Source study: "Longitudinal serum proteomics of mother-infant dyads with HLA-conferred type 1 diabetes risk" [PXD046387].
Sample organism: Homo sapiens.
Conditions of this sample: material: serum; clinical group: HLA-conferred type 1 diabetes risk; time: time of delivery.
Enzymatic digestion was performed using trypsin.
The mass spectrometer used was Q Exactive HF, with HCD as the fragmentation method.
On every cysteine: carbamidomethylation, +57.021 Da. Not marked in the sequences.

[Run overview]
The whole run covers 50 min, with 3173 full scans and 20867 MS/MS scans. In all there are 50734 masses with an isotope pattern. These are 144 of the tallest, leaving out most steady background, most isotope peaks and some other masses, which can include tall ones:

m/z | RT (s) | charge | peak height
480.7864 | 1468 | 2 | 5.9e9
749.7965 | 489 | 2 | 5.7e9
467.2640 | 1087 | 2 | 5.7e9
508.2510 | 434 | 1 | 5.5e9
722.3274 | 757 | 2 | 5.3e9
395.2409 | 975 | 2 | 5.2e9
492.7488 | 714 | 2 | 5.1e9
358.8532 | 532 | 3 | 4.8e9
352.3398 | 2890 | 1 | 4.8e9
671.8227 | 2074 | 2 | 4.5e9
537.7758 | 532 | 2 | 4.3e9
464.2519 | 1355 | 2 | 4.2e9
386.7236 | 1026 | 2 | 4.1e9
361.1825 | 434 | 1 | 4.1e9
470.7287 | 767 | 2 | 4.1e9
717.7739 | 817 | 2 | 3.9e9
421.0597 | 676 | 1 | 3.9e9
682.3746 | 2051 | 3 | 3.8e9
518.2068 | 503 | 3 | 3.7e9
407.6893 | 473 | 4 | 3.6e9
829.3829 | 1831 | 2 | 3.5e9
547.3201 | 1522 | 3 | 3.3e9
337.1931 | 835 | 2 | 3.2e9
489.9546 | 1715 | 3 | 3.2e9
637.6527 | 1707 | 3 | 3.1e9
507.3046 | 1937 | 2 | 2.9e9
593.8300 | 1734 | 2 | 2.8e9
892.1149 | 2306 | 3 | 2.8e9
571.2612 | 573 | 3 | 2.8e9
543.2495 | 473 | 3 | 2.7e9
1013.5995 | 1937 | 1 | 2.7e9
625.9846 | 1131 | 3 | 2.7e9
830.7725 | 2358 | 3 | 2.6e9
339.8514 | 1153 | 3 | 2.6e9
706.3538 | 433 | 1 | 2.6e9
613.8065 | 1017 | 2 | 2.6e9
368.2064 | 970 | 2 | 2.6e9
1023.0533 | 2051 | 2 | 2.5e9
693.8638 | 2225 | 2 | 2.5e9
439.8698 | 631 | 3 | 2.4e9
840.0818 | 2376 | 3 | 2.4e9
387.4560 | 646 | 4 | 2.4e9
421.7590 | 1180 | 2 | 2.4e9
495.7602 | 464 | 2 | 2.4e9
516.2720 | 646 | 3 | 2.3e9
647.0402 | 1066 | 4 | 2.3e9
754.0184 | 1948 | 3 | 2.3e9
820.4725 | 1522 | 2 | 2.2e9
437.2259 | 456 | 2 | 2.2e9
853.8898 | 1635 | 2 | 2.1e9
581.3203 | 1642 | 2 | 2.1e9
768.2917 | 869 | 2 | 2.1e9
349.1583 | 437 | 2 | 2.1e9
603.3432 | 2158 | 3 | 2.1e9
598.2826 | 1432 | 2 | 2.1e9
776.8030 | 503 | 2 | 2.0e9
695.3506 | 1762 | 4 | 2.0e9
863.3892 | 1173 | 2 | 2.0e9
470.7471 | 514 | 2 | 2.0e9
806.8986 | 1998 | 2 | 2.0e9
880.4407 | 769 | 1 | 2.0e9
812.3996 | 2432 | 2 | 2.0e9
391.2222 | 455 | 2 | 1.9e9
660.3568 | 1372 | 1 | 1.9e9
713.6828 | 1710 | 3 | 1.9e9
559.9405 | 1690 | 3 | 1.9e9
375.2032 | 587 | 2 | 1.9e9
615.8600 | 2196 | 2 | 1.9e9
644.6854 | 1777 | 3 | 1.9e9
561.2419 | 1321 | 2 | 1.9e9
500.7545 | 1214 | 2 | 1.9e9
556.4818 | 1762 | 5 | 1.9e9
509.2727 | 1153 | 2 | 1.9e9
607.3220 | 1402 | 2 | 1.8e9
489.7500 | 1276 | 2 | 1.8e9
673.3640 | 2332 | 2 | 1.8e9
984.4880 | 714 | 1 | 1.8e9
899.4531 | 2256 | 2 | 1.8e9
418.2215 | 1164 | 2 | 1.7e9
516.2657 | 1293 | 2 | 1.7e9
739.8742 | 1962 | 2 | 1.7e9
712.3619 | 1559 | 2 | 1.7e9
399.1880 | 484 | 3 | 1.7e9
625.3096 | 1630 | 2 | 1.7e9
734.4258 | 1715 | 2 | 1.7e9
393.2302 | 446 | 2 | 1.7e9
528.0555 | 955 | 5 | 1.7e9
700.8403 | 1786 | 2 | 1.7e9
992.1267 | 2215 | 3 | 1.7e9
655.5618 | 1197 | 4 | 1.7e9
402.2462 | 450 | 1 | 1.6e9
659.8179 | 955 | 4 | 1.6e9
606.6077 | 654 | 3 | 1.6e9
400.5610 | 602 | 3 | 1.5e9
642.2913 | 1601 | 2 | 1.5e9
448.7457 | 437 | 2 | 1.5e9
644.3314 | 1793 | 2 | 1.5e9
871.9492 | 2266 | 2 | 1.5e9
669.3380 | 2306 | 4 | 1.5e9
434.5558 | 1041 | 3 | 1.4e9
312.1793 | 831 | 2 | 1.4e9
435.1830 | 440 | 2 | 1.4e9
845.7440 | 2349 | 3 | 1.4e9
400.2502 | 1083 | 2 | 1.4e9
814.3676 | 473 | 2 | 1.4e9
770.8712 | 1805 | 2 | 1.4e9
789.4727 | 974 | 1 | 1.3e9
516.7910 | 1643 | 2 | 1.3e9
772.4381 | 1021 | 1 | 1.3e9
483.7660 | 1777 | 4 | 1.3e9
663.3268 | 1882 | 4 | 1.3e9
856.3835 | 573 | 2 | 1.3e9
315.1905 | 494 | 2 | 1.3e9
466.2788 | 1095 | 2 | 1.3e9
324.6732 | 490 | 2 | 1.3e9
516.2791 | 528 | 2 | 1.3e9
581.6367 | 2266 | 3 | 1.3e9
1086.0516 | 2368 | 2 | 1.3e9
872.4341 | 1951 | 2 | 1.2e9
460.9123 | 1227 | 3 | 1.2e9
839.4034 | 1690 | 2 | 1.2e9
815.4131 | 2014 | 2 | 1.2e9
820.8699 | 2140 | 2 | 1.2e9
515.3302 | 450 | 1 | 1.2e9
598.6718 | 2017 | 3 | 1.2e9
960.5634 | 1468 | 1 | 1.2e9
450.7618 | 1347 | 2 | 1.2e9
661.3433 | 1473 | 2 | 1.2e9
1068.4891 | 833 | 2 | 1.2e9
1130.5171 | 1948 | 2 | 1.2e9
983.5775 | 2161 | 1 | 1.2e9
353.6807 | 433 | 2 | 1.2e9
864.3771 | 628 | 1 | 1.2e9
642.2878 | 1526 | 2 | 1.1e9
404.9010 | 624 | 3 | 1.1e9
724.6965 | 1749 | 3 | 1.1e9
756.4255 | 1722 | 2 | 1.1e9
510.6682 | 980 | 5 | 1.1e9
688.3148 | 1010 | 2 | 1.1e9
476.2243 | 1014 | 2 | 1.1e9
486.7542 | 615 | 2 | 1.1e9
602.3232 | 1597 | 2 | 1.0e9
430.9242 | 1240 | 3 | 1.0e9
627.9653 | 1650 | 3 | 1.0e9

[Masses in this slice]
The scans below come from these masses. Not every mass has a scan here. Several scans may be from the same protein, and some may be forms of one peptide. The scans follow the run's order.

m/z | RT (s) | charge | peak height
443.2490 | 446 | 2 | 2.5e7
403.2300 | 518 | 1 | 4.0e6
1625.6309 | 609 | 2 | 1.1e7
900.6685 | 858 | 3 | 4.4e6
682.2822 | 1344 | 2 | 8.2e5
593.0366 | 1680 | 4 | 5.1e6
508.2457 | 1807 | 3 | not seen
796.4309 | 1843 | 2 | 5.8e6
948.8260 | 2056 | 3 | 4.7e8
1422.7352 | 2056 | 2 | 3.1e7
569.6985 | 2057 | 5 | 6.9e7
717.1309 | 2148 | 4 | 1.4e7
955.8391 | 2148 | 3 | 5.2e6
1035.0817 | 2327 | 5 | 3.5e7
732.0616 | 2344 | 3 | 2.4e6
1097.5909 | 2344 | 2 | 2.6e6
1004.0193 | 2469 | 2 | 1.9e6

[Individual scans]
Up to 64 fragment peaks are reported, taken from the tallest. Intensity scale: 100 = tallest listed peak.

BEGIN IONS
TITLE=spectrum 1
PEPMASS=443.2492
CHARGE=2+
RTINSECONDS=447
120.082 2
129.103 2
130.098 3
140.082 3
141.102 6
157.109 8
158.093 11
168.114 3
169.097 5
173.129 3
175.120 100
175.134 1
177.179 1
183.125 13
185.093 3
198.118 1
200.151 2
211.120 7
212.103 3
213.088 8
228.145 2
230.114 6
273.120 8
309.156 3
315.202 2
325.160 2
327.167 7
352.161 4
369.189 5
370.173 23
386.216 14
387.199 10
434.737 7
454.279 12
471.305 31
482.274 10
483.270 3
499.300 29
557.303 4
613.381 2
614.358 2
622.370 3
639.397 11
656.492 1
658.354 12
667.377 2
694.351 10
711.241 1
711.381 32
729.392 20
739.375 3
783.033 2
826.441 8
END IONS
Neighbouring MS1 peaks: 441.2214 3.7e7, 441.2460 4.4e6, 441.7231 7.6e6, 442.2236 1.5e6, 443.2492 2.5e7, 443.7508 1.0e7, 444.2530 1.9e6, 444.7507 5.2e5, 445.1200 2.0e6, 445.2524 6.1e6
Ion assignments:
  175.120 y1+ +R
  387.199 y3+ +PD
  557.303 y5+ +GI
  658.354 y6+ +T
  729.392 y7+ +A
  228.145 b2+ +RA
  386.216 b4+ +TG
  499.300 b5+ +I
  711.381 b7+ +PD
  157.109 y1-H2O+
  158.093 y1-NH3+
  273.120 y2-NH3+
  370.173 y3-NH3+
  211.120 b2-NH3+
  369.189 b4-NH3+
  482.274 b5-NH3+
  694.351 b7-NH3+
  200.151 a2+
  471.305 a5+
  434.737 precursor-NH3++
  185.093 internal PD-CO
  212.103 internal ATG-H2O
  213.088 internal PD
  230.114 internal ATG
Likeliest peptide: RATGIPDR
How sure: 99%
Source protein: Immunoglobulin kappa variable 3-20 (IGKV3-20, P01619) (or a close relative)

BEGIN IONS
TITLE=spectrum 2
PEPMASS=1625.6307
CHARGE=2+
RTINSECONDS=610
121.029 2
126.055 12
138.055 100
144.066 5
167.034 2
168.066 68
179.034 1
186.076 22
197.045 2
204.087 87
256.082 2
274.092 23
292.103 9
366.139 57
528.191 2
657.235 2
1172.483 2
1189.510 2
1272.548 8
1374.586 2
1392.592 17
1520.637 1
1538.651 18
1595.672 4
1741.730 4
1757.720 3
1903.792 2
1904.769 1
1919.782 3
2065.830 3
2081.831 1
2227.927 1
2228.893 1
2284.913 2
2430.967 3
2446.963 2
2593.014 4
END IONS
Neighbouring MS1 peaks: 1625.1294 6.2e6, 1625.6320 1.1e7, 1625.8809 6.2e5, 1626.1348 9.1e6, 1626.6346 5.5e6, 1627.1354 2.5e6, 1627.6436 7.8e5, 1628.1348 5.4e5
Ion assignments: nothing assigned
Likeliest peptide: no reliable match

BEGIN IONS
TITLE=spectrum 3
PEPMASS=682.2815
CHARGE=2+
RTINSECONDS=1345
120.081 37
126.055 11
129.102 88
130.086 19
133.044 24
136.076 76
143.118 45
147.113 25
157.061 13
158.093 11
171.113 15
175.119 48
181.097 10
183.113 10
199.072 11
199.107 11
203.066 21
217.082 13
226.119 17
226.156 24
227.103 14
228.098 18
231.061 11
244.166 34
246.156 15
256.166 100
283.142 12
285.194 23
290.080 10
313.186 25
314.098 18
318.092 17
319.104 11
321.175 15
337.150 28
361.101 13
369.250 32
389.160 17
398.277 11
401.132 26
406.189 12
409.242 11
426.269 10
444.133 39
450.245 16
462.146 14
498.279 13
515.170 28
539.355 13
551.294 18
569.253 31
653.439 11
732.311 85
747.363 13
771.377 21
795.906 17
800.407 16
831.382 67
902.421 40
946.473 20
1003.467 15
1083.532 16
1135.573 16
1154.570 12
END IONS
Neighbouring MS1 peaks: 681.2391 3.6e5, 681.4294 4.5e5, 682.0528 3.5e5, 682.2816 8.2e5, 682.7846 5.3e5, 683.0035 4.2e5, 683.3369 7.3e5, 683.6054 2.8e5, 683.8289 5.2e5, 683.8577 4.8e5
Ion assignments:
  175.119 y1+ +R
  246.156 y2+ +A
  406.189 y3+ +C
  569.253 y4+ +Y
  732.311 y5+ +Y
  831.382 y6+ +V
  902.421 y7+ +A
  1003.467 y8+ +T
  361.101 b3+ +[Carbamyl]-SDD
  462.146 b4+ +T
  158.093 y1-NH3+
  389.160 y3-NH3+
  444.133 b4-H2O+
  515.170 b5-H2O+
  133.044 imm(C(cam))
  136.076 imm(Y)
Likeliest peptide: [Carbamyl]-SDDTAVYYCAR
How sure: 85%
Source protein: Immunoglobulin heavy variable 1-18 (IGHV1-18, A0A0C4DH31) (or a close relative)

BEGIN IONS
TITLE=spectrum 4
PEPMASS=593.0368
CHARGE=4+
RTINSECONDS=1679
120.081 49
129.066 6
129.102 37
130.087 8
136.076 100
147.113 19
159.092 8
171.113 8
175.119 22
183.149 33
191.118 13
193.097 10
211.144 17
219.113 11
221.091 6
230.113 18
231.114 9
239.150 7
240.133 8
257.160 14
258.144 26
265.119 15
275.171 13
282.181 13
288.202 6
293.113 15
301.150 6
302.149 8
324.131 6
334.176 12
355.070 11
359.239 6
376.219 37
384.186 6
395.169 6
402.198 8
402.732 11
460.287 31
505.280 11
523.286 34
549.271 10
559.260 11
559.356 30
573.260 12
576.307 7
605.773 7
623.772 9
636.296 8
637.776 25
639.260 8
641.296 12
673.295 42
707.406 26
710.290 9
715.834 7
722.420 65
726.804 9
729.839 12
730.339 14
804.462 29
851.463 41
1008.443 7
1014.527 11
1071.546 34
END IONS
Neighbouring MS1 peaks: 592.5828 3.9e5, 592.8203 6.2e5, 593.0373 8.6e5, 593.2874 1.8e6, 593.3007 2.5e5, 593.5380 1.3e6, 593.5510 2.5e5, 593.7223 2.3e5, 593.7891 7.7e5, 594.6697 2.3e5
Ion assignments:
  147.113 y1+ +K
  275.171 y2+ +Q
  376.219 y3+ +T
  523.286 y4+ +F
  707.406 y6+ +LA
  804.462 y7+ +P
  402.732 y7++
  301.150 b3+ +KGD
  402.198 b4+ +T
  549.271 b5+ +F
  636.296 b6+ +S
  129.102 y1-H2O+
  130.087 y1-NH3+
  257.160 y2-H2O+
  258.144 y2-NH3+
  505.280 y4-H2O+
  576.307 y5-H2O+
  384.186 b4-H2O+
  282.181 internal ALP
  324.131 internal GHE
  395.169 internal GHEA
  120.081 imm(F)
Likeliest peptide: KGDTFSCM[Dioxidation]VGHEALPLAFTQK
How sure: 85%
Source protein: Immunoglobulin heavy constant alpha 1 (IGHA1, P01876)

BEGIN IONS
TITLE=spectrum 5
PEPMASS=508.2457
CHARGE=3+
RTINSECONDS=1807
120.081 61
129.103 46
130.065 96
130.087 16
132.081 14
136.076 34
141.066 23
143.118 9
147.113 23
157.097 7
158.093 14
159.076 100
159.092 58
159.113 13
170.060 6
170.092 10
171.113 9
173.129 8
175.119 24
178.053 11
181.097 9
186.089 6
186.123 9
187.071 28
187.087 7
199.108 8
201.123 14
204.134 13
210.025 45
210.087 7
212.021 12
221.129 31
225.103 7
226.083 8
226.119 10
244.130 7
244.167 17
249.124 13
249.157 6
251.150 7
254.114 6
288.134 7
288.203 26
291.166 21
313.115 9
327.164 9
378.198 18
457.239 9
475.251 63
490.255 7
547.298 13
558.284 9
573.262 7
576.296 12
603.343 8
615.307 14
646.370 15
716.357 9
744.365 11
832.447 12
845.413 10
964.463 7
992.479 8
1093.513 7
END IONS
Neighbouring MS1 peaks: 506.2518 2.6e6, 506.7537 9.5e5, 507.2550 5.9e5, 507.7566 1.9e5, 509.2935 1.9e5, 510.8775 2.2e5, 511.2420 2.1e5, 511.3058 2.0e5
Ion assignments:
  147.113 y1+ +K
  204.134 y2+ +G
  291.166 y3+ +S
  378.198 y4+ +S
  475.251 y5+ +P
  576.296 y6+ +T
  845.413 y8+ +T[Dehydrated]W
  992.479 y9+ +F
  187.071 b2+ +DA
  129.103 y1-H2O+
  130.087 y1-NH3+
  186.123 y2-H2O+
  457.239 y5-H2O+
  558.284 y6-H2O+
  744.365 y7-H2O+
  313.115 b4-H2O+
  159.076 a2+
  157.097 internal GV
  171.113 internal TP-CO
  173.129 internal VT-CO
  181.097 internal TP-H2O
  199.108 internal TP
  201.123 internal VT
  221.129 internal TF-CO
  226.119 internal SGV-H2O
  244.130 internal SGV
  249.124 internal TF
  288.134 internal WT
  120.081 imm(F)
  159.092 imm(W)
Likeliest peptide: DASGVTFT[Dehydrated]WTPSSGK
How sure: 50%
Also possible: DASGVTFTWT[Dehydrated]PSSGK (prob. 30%); DASGVT[Dehydrated]FTWTPSSGK (prob. 5%)
Source protein: Immunoglobulin heavy constant alpha 1 (IGHA1, P01876)

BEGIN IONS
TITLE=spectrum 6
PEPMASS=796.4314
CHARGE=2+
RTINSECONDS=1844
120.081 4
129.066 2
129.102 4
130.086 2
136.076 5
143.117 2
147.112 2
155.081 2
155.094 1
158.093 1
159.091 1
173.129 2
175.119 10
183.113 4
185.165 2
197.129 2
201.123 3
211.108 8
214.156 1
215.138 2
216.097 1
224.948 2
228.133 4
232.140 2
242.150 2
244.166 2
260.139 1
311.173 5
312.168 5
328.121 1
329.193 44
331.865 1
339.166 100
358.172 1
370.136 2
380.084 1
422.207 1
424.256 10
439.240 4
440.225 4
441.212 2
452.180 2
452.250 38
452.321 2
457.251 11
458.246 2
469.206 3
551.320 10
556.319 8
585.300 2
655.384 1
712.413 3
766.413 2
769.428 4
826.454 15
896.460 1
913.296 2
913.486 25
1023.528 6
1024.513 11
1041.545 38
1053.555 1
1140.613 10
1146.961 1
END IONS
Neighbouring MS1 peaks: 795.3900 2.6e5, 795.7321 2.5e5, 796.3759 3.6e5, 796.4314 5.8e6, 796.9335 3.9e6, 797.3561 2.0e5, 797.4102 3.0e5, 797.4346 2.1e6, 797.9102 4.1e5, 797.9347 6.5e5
Ion assignments:
  175.119 y1+ +R
  232.140 y2+ +G
  329.193 y3+ +P
  457.251 y4+ +Q
  556.319 y5+ +V
  655.384 y6+ +V
  712.413 y7+ +G
  769.428 y8+ +G
  826.454 y9+ +G
  913.486 y10+ +S
  1041.545 y11+ +Q
  1140.613 y12+ +V
  211.108 b2+ +[Gln->pyro-Glu]-QV
  339.166 b3+ +Q
  452.250 b4+ +L
  551.320 b5+ +V
  766.413 b7+ +QS
  158.093 y1-NH3+
  312.168 y3-NH3+
  439.240 y4-H2O+
  440.225 y4-NH3+
  896.460 y10-NH3+
  1023.528 y11-H2O+
  1024.513 y11-NH3+
  183.113 a2+
  311.173 a3+
  424.256 a4+
  155.081 internal PG
  214.156 internal QL-CO
  216.097 internal QS
  228.133 internal VQ
  242.150 internal QL
Likeliest peptide: [Gln->pyro-Glu]-QVQLVQSGGGVVQPGR
How sure: 99%
Source protein: Immunoglobulin gamma-1 heavy chain (P0DOX5)

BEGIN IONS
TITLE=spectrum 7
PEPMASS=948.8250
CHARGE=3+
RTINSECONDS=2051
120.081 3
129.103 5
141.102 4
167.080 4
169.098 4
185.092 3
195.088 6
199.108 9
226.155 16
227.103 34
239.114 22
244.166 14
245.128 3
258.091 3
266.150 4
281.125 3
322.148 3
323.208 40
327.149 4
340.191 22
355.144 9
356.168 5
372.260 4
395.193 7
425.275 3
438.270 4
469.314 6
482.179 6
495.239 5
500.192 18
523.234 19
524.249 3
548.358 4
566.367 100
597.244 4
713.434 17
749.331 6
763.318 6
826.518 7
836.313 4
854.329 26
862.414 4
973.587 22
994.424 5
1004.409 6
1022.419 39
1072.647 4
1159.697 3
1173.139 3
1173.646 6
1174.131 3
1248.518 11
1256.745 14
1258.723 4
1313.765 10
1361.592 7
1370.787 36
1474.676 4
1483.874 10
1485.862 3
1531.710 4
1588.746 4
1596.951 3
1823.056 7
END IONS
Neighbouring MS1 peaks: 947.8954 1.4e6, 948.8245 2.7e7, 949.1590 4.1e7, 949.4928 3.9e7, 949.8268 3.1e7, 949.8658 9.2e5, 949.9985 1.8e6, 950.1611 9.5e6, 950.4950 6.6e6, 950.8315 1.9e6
Ion assignments:
  244.166 y2+ +PK
  372.260 y3+ +K
  469.314 y4+ +P
  566.367 y5+ +P
  713.434 y6+ +F
  826.518 y7+ +L
  973.587 y8+ +F
  1072.647 y9+ +V
  1159.697 y10+ +S
  1256.745 y11+ +P
  1313.765 y12+ +G
  1370.787 y13+ +G
  1483.874 y14+ +L
  1596.951 y15+ +L
  1823.056 y17+ +PE
  1173.139 y22++
  239.114 b2+ +TH
  500.192 b4+ +TC
  597.244 b5+ +P
  854.329 b7+ +PC
  1022.419 b9+ +PA
  1248.518 b11+ +PE
  1361.592 b12+ +L
  1474.676 b13+ +L
  1531.710 b14+ +G
  129.103 y1-H2O+
  226.155 y2-H2O+
  322.148 b3-H2O+
  482.179 b4-H2O+
  836.313 b7-H2O+
  1004.409 b9-H2O+
  994.424 a9+
  141.102 internal PA-CO
  167.080 internal PS-H2O
  169.098 internal PA
  185.092 internal PS
  199.108 internal PE-CO
  227.103 internal PE
  245.128 internal FP
  258.091 internal CP
  266.150 internal PAP
  323.208 internal PPK
  355.144 internal CPP
  395.193 internal PAPE
  523.234 internal PPCPA
  120.081 imm(F)
  1173.646 y22++ iso1
Likeliest peptide: THTCPPCPAPELLGGPSVFLFPPKPK
How sure: 99%
Source protein: Immunoglobulin gamma-1 heavy chain (P0DOX5) (or a close relative)

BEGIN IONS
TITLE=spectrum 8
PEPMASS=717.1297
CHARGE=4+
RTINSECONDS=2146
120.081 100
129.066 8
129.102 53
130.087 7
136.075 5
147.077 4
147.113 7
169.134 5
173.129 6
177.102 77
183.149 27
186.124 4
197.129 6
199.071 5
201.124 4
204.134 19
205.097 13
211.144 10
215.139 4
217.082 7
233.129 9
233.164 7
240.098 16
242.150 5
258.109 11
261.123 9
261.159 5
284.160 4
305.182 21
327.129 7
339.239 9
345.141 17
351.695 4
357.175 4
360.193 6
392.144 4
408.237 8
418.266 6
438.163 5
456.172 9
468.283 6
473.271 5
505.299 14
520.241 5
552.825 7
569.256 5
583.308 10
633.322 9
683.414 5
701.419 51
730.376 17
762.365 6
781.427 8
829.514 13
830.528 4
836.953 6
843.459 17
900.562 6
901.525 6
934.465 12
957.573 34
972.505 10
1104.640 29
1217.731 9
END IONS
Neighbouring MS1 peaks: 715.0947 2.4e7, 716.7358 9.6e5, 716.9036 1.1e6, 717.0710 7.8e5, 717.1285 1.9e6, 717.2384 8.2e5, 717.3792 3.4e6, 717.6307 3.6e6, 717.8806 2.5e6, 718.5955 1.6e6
Ion assignments:
  147.113 y1+ +K
  204.134 y2+ +G
  305.182 y3+ +T
  418.266 y4+ +L
  505.299 y5+ +S
  701.419 y7+ +PV
  829.514 y8+ +K
  957.573 y10+ +GA
  1104.640 y11+ +F
  552.825 y11++
  1217.731 y12+ +L
  781.427 y15++ +SEQ
  205.097 b2+ +GF
  934.465 b8+
  129.102 y1-H2O+
  130.087 y1-NH3+
  186.124 y2-H2O+
  201.124 y4-NH3++
  683.414 y7-H2O+
  836.953 y16-NH3++
  177.102 a2+
  129.066 internal GA
  169.134 internal PV-CO
  183.149 internal PI-CO
  197.129 internal PV
  199.071 internal SE-H2O
  211.144 internal PI
  215.139 internal LT
  217.082 internal SE
  233.164 internal FL-CO
  240.098 internal EQ-H2O
  242.150 internal QL
  258.109 internal EQ
  261.159 internal FL
  284.160 internal PVS
  327.129 internal EQS-H2O
  339.239 internal PIK
  345.141 internal EQS
  392.144 internal EDF
  468.283 internal PIKE
  520.241 internal KEDF
  583.308 internal PIKED
  730.376 internal PIKEDF
  120.081 imm(F)
Likeliest peptide: GFPIKEDFLEQSEQLFGAKPVSLTGK
How sure: 99%
Source protein: Alpha-2-antiplasmin (SERPINF2, P08697)

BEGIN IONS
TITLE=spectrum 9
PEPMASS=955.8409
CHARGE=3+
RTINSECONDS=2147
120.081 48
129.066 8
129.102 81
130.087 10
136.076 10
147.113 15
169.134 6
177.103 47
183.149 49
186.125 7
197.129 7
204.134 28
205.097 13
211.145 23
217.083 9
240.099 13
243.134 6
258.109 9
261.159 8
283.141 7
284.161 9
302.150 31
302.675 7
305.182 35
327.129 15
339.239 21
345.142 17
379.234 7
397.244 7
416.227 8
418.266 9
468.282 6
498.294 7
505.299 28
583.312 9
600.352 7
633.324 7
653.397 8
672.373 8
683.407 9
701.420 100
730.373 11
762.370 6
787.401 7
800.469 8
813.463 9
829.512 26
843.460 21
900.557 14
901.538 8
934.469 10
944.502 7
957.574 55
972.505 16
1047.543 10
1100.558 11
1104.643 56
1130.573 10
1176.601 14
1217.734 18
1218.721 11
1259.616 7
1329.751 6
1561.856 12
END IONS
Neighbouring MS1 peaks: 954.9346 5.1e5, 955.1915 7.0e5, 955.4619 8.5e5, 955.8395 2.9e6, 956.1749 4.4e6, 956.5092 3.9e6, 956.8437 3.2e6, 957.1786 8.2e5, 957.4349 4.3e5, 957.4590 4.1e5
Same neutral mass as scan 8, at another charge and at about the same time. The peaks in common include that scan's y3+, y4+, y5+, y7+, y8+, y10+, y11+ and y12+.
Ion assignments:
  147.113 y1+ +K
  204.134 y2+ +G
  305.182 y3+ +T
  418.266 y4+ +L
  505.299 y5+ +S
  701.420 y7+ +PV
  829.512 y8+ +K
  900.557 y9+ +A
  957.574 y10+ +G
  1104.643 y11+ +F
  1217.734 y12+ +L
  1561.856 y15+ +SEQ
  205.097 b2+ +GF
  302.150 b3+ +P
  672.373 b6+ +IKE
  787.401 b7+ +D
  934.469 b8+ +F
  1047.543 b9+ +L
  1176.601 b10+ +E
  129.102 y1-H2O+
  130.087 y1-NH3+
  186.125 y2-H2O+
  683.407 y7-H2O+
  177.103 a2+
  129.066 internal GA
  169.134 internal PV-CO
  183.149 internal PI-CO
  197.129 internal PV
  211.145 internal PI
  217.083 internal SE
  240.099 internal EQ-H2O
  243.134 internal LE
  258.109 internal EQ
  261.159 internal FL
  284.161 internal PVS
  327.129 internal EQS-H2O
  339.239 internal PIK
  345.142 internal EQS
  397.244 internal PVSL
  468.282 internal PIKE
  498.294 internal PVSLT
  583.312 internal PIKED
  730.373 internal PIKEDF
  120.081 imm(F)
Likeliest peptide: GFPIKEDFLEQSEQLFGAKPVSLTGK
How sure: 99%
Source protein: Alpha-2-antiplasmin (SERPINF2, P08697)

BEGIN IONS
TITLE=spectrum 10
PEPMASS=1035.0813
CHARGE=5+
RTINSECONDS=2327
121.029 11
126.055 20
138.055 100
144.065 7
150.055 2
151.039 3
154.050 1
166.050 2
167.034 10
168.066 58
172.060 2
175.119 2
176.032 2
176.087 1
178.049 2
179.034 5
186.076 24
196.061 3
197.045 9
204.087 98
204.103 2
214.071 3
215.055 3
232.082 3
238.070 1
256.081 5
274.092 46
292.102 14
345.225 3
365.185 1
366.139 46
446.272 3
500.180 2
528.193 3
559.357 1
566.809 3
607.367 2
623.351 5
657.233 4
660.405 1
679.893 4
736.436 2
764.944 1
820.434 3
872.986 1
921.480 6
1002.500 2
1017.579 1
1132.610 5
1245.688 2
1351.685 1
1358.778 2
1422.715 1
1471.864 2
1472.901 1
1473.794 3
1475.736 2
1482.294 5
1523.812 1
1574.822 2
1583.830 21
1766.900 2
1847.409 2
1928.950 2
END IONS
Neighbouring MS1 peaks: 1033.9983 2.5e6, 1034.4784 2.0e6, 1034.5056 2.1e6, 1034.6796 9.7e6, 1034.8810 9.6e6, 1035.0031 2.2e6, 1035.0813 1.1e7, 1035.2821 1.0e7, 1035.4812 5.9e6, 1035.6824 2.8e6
Ion assignments:
  175.119 y1+ +R
  345.225 y3+ +GL
  446.272 y4+ +T
  559.357 y5+ +L
  660.405 y6+ +T
  820.434 y7+ +C
  921.480 y8+ +T
  607.367 b5+
  1017.579 b9+
  1132.610 b10+ +D
  566.809 b10++
  1245.688 b11+ +L
  623.351 b11++
  1358.778 b12+ +L
  679.893 b12++
  1471.864 b13+ +L
  736.436 b13++
  764.944 b14++ +G
  872.986 b16++ +SE
  138.055 HexNAc fragment
  144.065 HexNAc fragment
  168.066 HexNAc-2H2O
  186.076 HexNAc-H2O
  204.087 HexNAc
  274.092 NeuAc-H2O
  292.102 NeuAc
  366.139 HexHexNAc
  528.193 Hex2HexNAc
  657.233 HexHexNAcNeuAc
  1482.294 Y0++
  1583.830 Y1++
Likeliest peptide: LSLHRPALEDLLLGSEANLTCTLTGLR, glycosylated (about 2206 Da of glycan, composition uncertain), taking the precursor as the M+2 isotope peak
How sure: 90%
Source protein: Immunoglobulin heavy constant alpha 1 (IGHA1, P01876) (or a close relative)

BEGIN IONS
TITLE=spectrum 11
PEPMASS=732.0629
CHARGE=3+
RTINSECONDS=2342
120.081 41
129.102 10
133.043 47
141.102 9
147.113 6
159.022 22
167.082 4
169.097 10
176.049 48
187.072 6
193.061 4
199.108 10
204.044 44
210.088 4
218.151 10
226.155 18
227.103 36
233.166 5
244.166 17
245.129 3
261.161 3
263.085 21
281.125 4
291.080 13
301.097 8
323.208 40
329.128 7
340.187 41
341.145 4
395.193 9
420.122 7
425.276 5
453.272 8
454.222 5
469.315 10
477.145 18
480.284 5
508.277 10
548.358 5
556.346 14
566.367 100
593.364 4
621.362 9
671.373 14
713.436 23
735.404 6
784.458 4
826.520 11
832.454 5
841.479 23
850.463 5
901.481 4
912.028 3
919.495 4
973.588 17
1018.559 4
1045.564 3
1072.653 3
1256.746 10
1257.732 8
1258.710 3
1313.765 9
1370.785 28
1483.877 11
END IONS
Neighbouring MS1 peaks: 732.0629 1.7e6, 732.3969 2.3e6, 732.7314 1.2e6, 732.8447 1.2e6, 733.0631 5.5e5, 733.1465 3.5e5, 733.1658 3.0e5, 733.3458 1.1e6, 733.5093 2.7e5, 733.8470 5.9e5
Compared with scan 7, the neutral mass is about 650.29 Da lighter. Shared peaks include that scan's y6+, y7+, y8+, y9+, y11+, y12+, y13+ and y14+. Shifted by that mass: that scan's b7+ to 204.044 (b1+ here).
Ion assignments:
  147.113 y1+ +K
  244.166 y2+ +P
  469.315 y4+ +PK
  566.367 y5+ +P
  713.436 y6+ +F
  826.520 y7+ +L
  973.588 y8+ +F
  1072.653 y9+ +V
  1256.746 y11+ +PS
  1313.765 y12+ +G
  1370.785 y13+ +G
  1483.877 y14+ +L
  912.028 y17++ +PEL
  204.044 b1+ +[Carbamyl]-C
  301.097 b2+ +P
  129.102 y1-H2O+
  226.155 y2-H2O+
  176.049 a1+
  141.102 internal PA-CO
  169.097 internal PA
  199.108 internal PE-CO
  227.103 internal PE
  233.166 internal FL-CO
  245.129 internal FP
  261.161 internal FL
  323.208 internal PPK
  340.187 internal PEL
  395.193 internal PAPE
  453.272 internal PELL
  508.277 internal PAPEL
  621.362 internal PAPELL
  120.081 imm(F)
  133.043 imm(C(cam))
Likeliest peptide: [Carbamyl]-CPAPELLGGPSVFLFPPKPK
How sure: 90%
Source protein: Immunoglobulin gamma-1 heavy chain (P0DOX5) (or a close relative)

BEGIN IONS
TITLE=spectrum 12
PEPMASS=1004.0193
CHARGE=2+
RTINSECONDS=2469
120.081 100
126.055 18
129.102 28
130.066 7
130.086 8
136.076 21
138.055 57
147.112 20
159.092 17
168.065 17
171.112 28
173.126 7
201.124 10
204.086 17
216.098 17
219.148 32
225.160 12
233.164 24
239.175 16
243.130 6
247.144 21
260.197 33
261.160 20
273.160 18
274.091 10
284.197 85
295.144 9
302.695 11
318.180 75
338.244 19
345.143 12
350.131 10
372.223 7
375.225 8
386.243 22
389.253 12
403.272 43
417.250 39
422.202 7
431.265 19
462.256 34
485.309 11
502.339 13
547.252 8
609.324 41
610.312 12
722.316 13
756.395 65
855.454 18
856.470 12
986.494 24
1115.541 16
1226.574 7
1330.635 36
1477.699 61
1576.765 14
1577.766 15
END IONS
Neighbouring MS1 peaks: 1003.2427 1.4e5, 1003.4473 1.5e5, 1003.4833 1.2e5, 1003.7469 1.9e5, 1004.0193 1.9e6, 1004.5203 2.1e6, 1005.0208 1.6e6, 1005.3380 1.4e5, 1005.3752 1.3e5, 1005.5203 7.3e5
Ion assignments:
  147.112 y1+ +K
  260.197 y2+ +L
  375.225 y3+ +D
  462.256 y4+ +S
  609.324 y5+ +F
  756.395 y6+ +F
  855.454 y7+ +V
  986.494 y8+ +M
  1115.541 y9+ +E
  1330.635 y11+ +SQ
  1477.699 y12+ +F
  1576.765 y13+ +V
  171.112 b2+ +LG
  284.197 b3+ +L
  431.265 b4+ +F
  129.102 y1-H2O+
  130.086 y1-NH3+
  1226.574 y10-NH3+
  403.272 a4+
  216.098 internal SQ
  219.148 internal FV-CO
  233.164 internal LF-CO
  247.144 internal FV
  261.160 internal LF
  295.144 internal FF
  318.180 internal GLF
  417.250 internal GLFV
  120.081 imm(F)
  1577.766 y13+ iso1
Likeliest peptide: LGLFVFSQEMVFFSDLK
How sure: 99%
Source protein: Thrombospondin-1 (THBS1, P07996)

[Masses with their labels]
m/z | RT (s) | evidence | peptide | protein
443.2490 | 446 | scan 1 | RATGIPDR | IGKV3-20 (or a close relative)
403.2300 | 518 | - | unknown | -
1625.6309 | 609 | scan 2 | unknown | -
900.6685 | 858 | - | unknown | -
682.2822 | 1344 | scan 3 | [Carbamyl]-SDDTAVYYCAR | IGHV1-18 (or a close relative)
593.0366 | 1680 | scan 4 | KGDTFSCM[Dioxidation]VGHEALPLAFTQK | IGHA1
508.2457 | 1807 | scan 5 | DASGVTFT[Dehydrated]WTPSSGK (site uncertain) | IGHA1
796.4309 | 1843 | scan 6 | [Gln->pyro-Glu]-QVQLVQSGGGVVQPGR | Immunoglobulin gamma-1 heavy chain (P0DOX5)
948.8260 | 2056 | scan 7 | THTCPPCPAPELLGGPSVFLFPPKPK | Immunoglobulin gamma-1 heavy chain (P0DOX5) (or a close relative)
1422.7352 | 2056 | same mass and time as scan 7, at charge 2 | THTCPPCPAPELLGGPSVFLFPPKPK | Immunoglobulin gamma-1 heavy chain (P0DOX5) (or a close relative)
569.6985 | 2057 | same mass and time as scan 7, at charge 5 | THTCPPCPAPELLGGPSVFLFPPKPK | Immunoglobulin gamma-1 heavy chain (P0DOX5) (or a close relative)
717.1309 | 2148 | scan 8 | GFPIKEDFLEQSEQLFGAKPVSLTGK | SERPINF2
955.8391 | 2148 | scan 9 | GFPIKEDFLEQSEQLFGAKPVSLTGK | SERPINF2
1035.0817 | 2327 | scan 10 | LSLHRPALEDLLLGSEANLTCTLTGLR carrying about 2206 Da of N-glycan of unsettled composition, taking the precursor as the M+2 isotope peak | IGHA1 (or a close relative)
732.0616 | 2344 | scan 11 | [Carbamyl]-CPAPELLGGPSVFLFPPKPK | Immunoglobulin gamma-1 heavy chain (P0DOX5) (or a close relative)
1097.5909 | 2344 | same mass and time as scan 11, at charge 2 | [Carbamyl]-CPAPELLGGPSVFLFPPKPK | Immunoglobulin gamma-1 heavy chain (P0DOX5) (or a close relative)
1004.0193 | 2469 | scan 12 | LGLFVFSQEMVFFSDLK | THBS1

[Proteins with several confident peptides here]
- Scans 4, 5 and 10: 3 peptides of Immunoglobulin heavy constant alpha 1 (IGHA1, P01876). These scans cover residues 127-168 and 307-327 of its 398 residues. 1 of the peptides could also come from a close relative.
- Scans 6, 7 and 11: 3 peptides of Immunoglobulin gamma-1 heavy chain (P0DOX5). These scans cover residues 1-16 and 225-250 of its 449 residues. 2 of the peptides could also come from a close relative.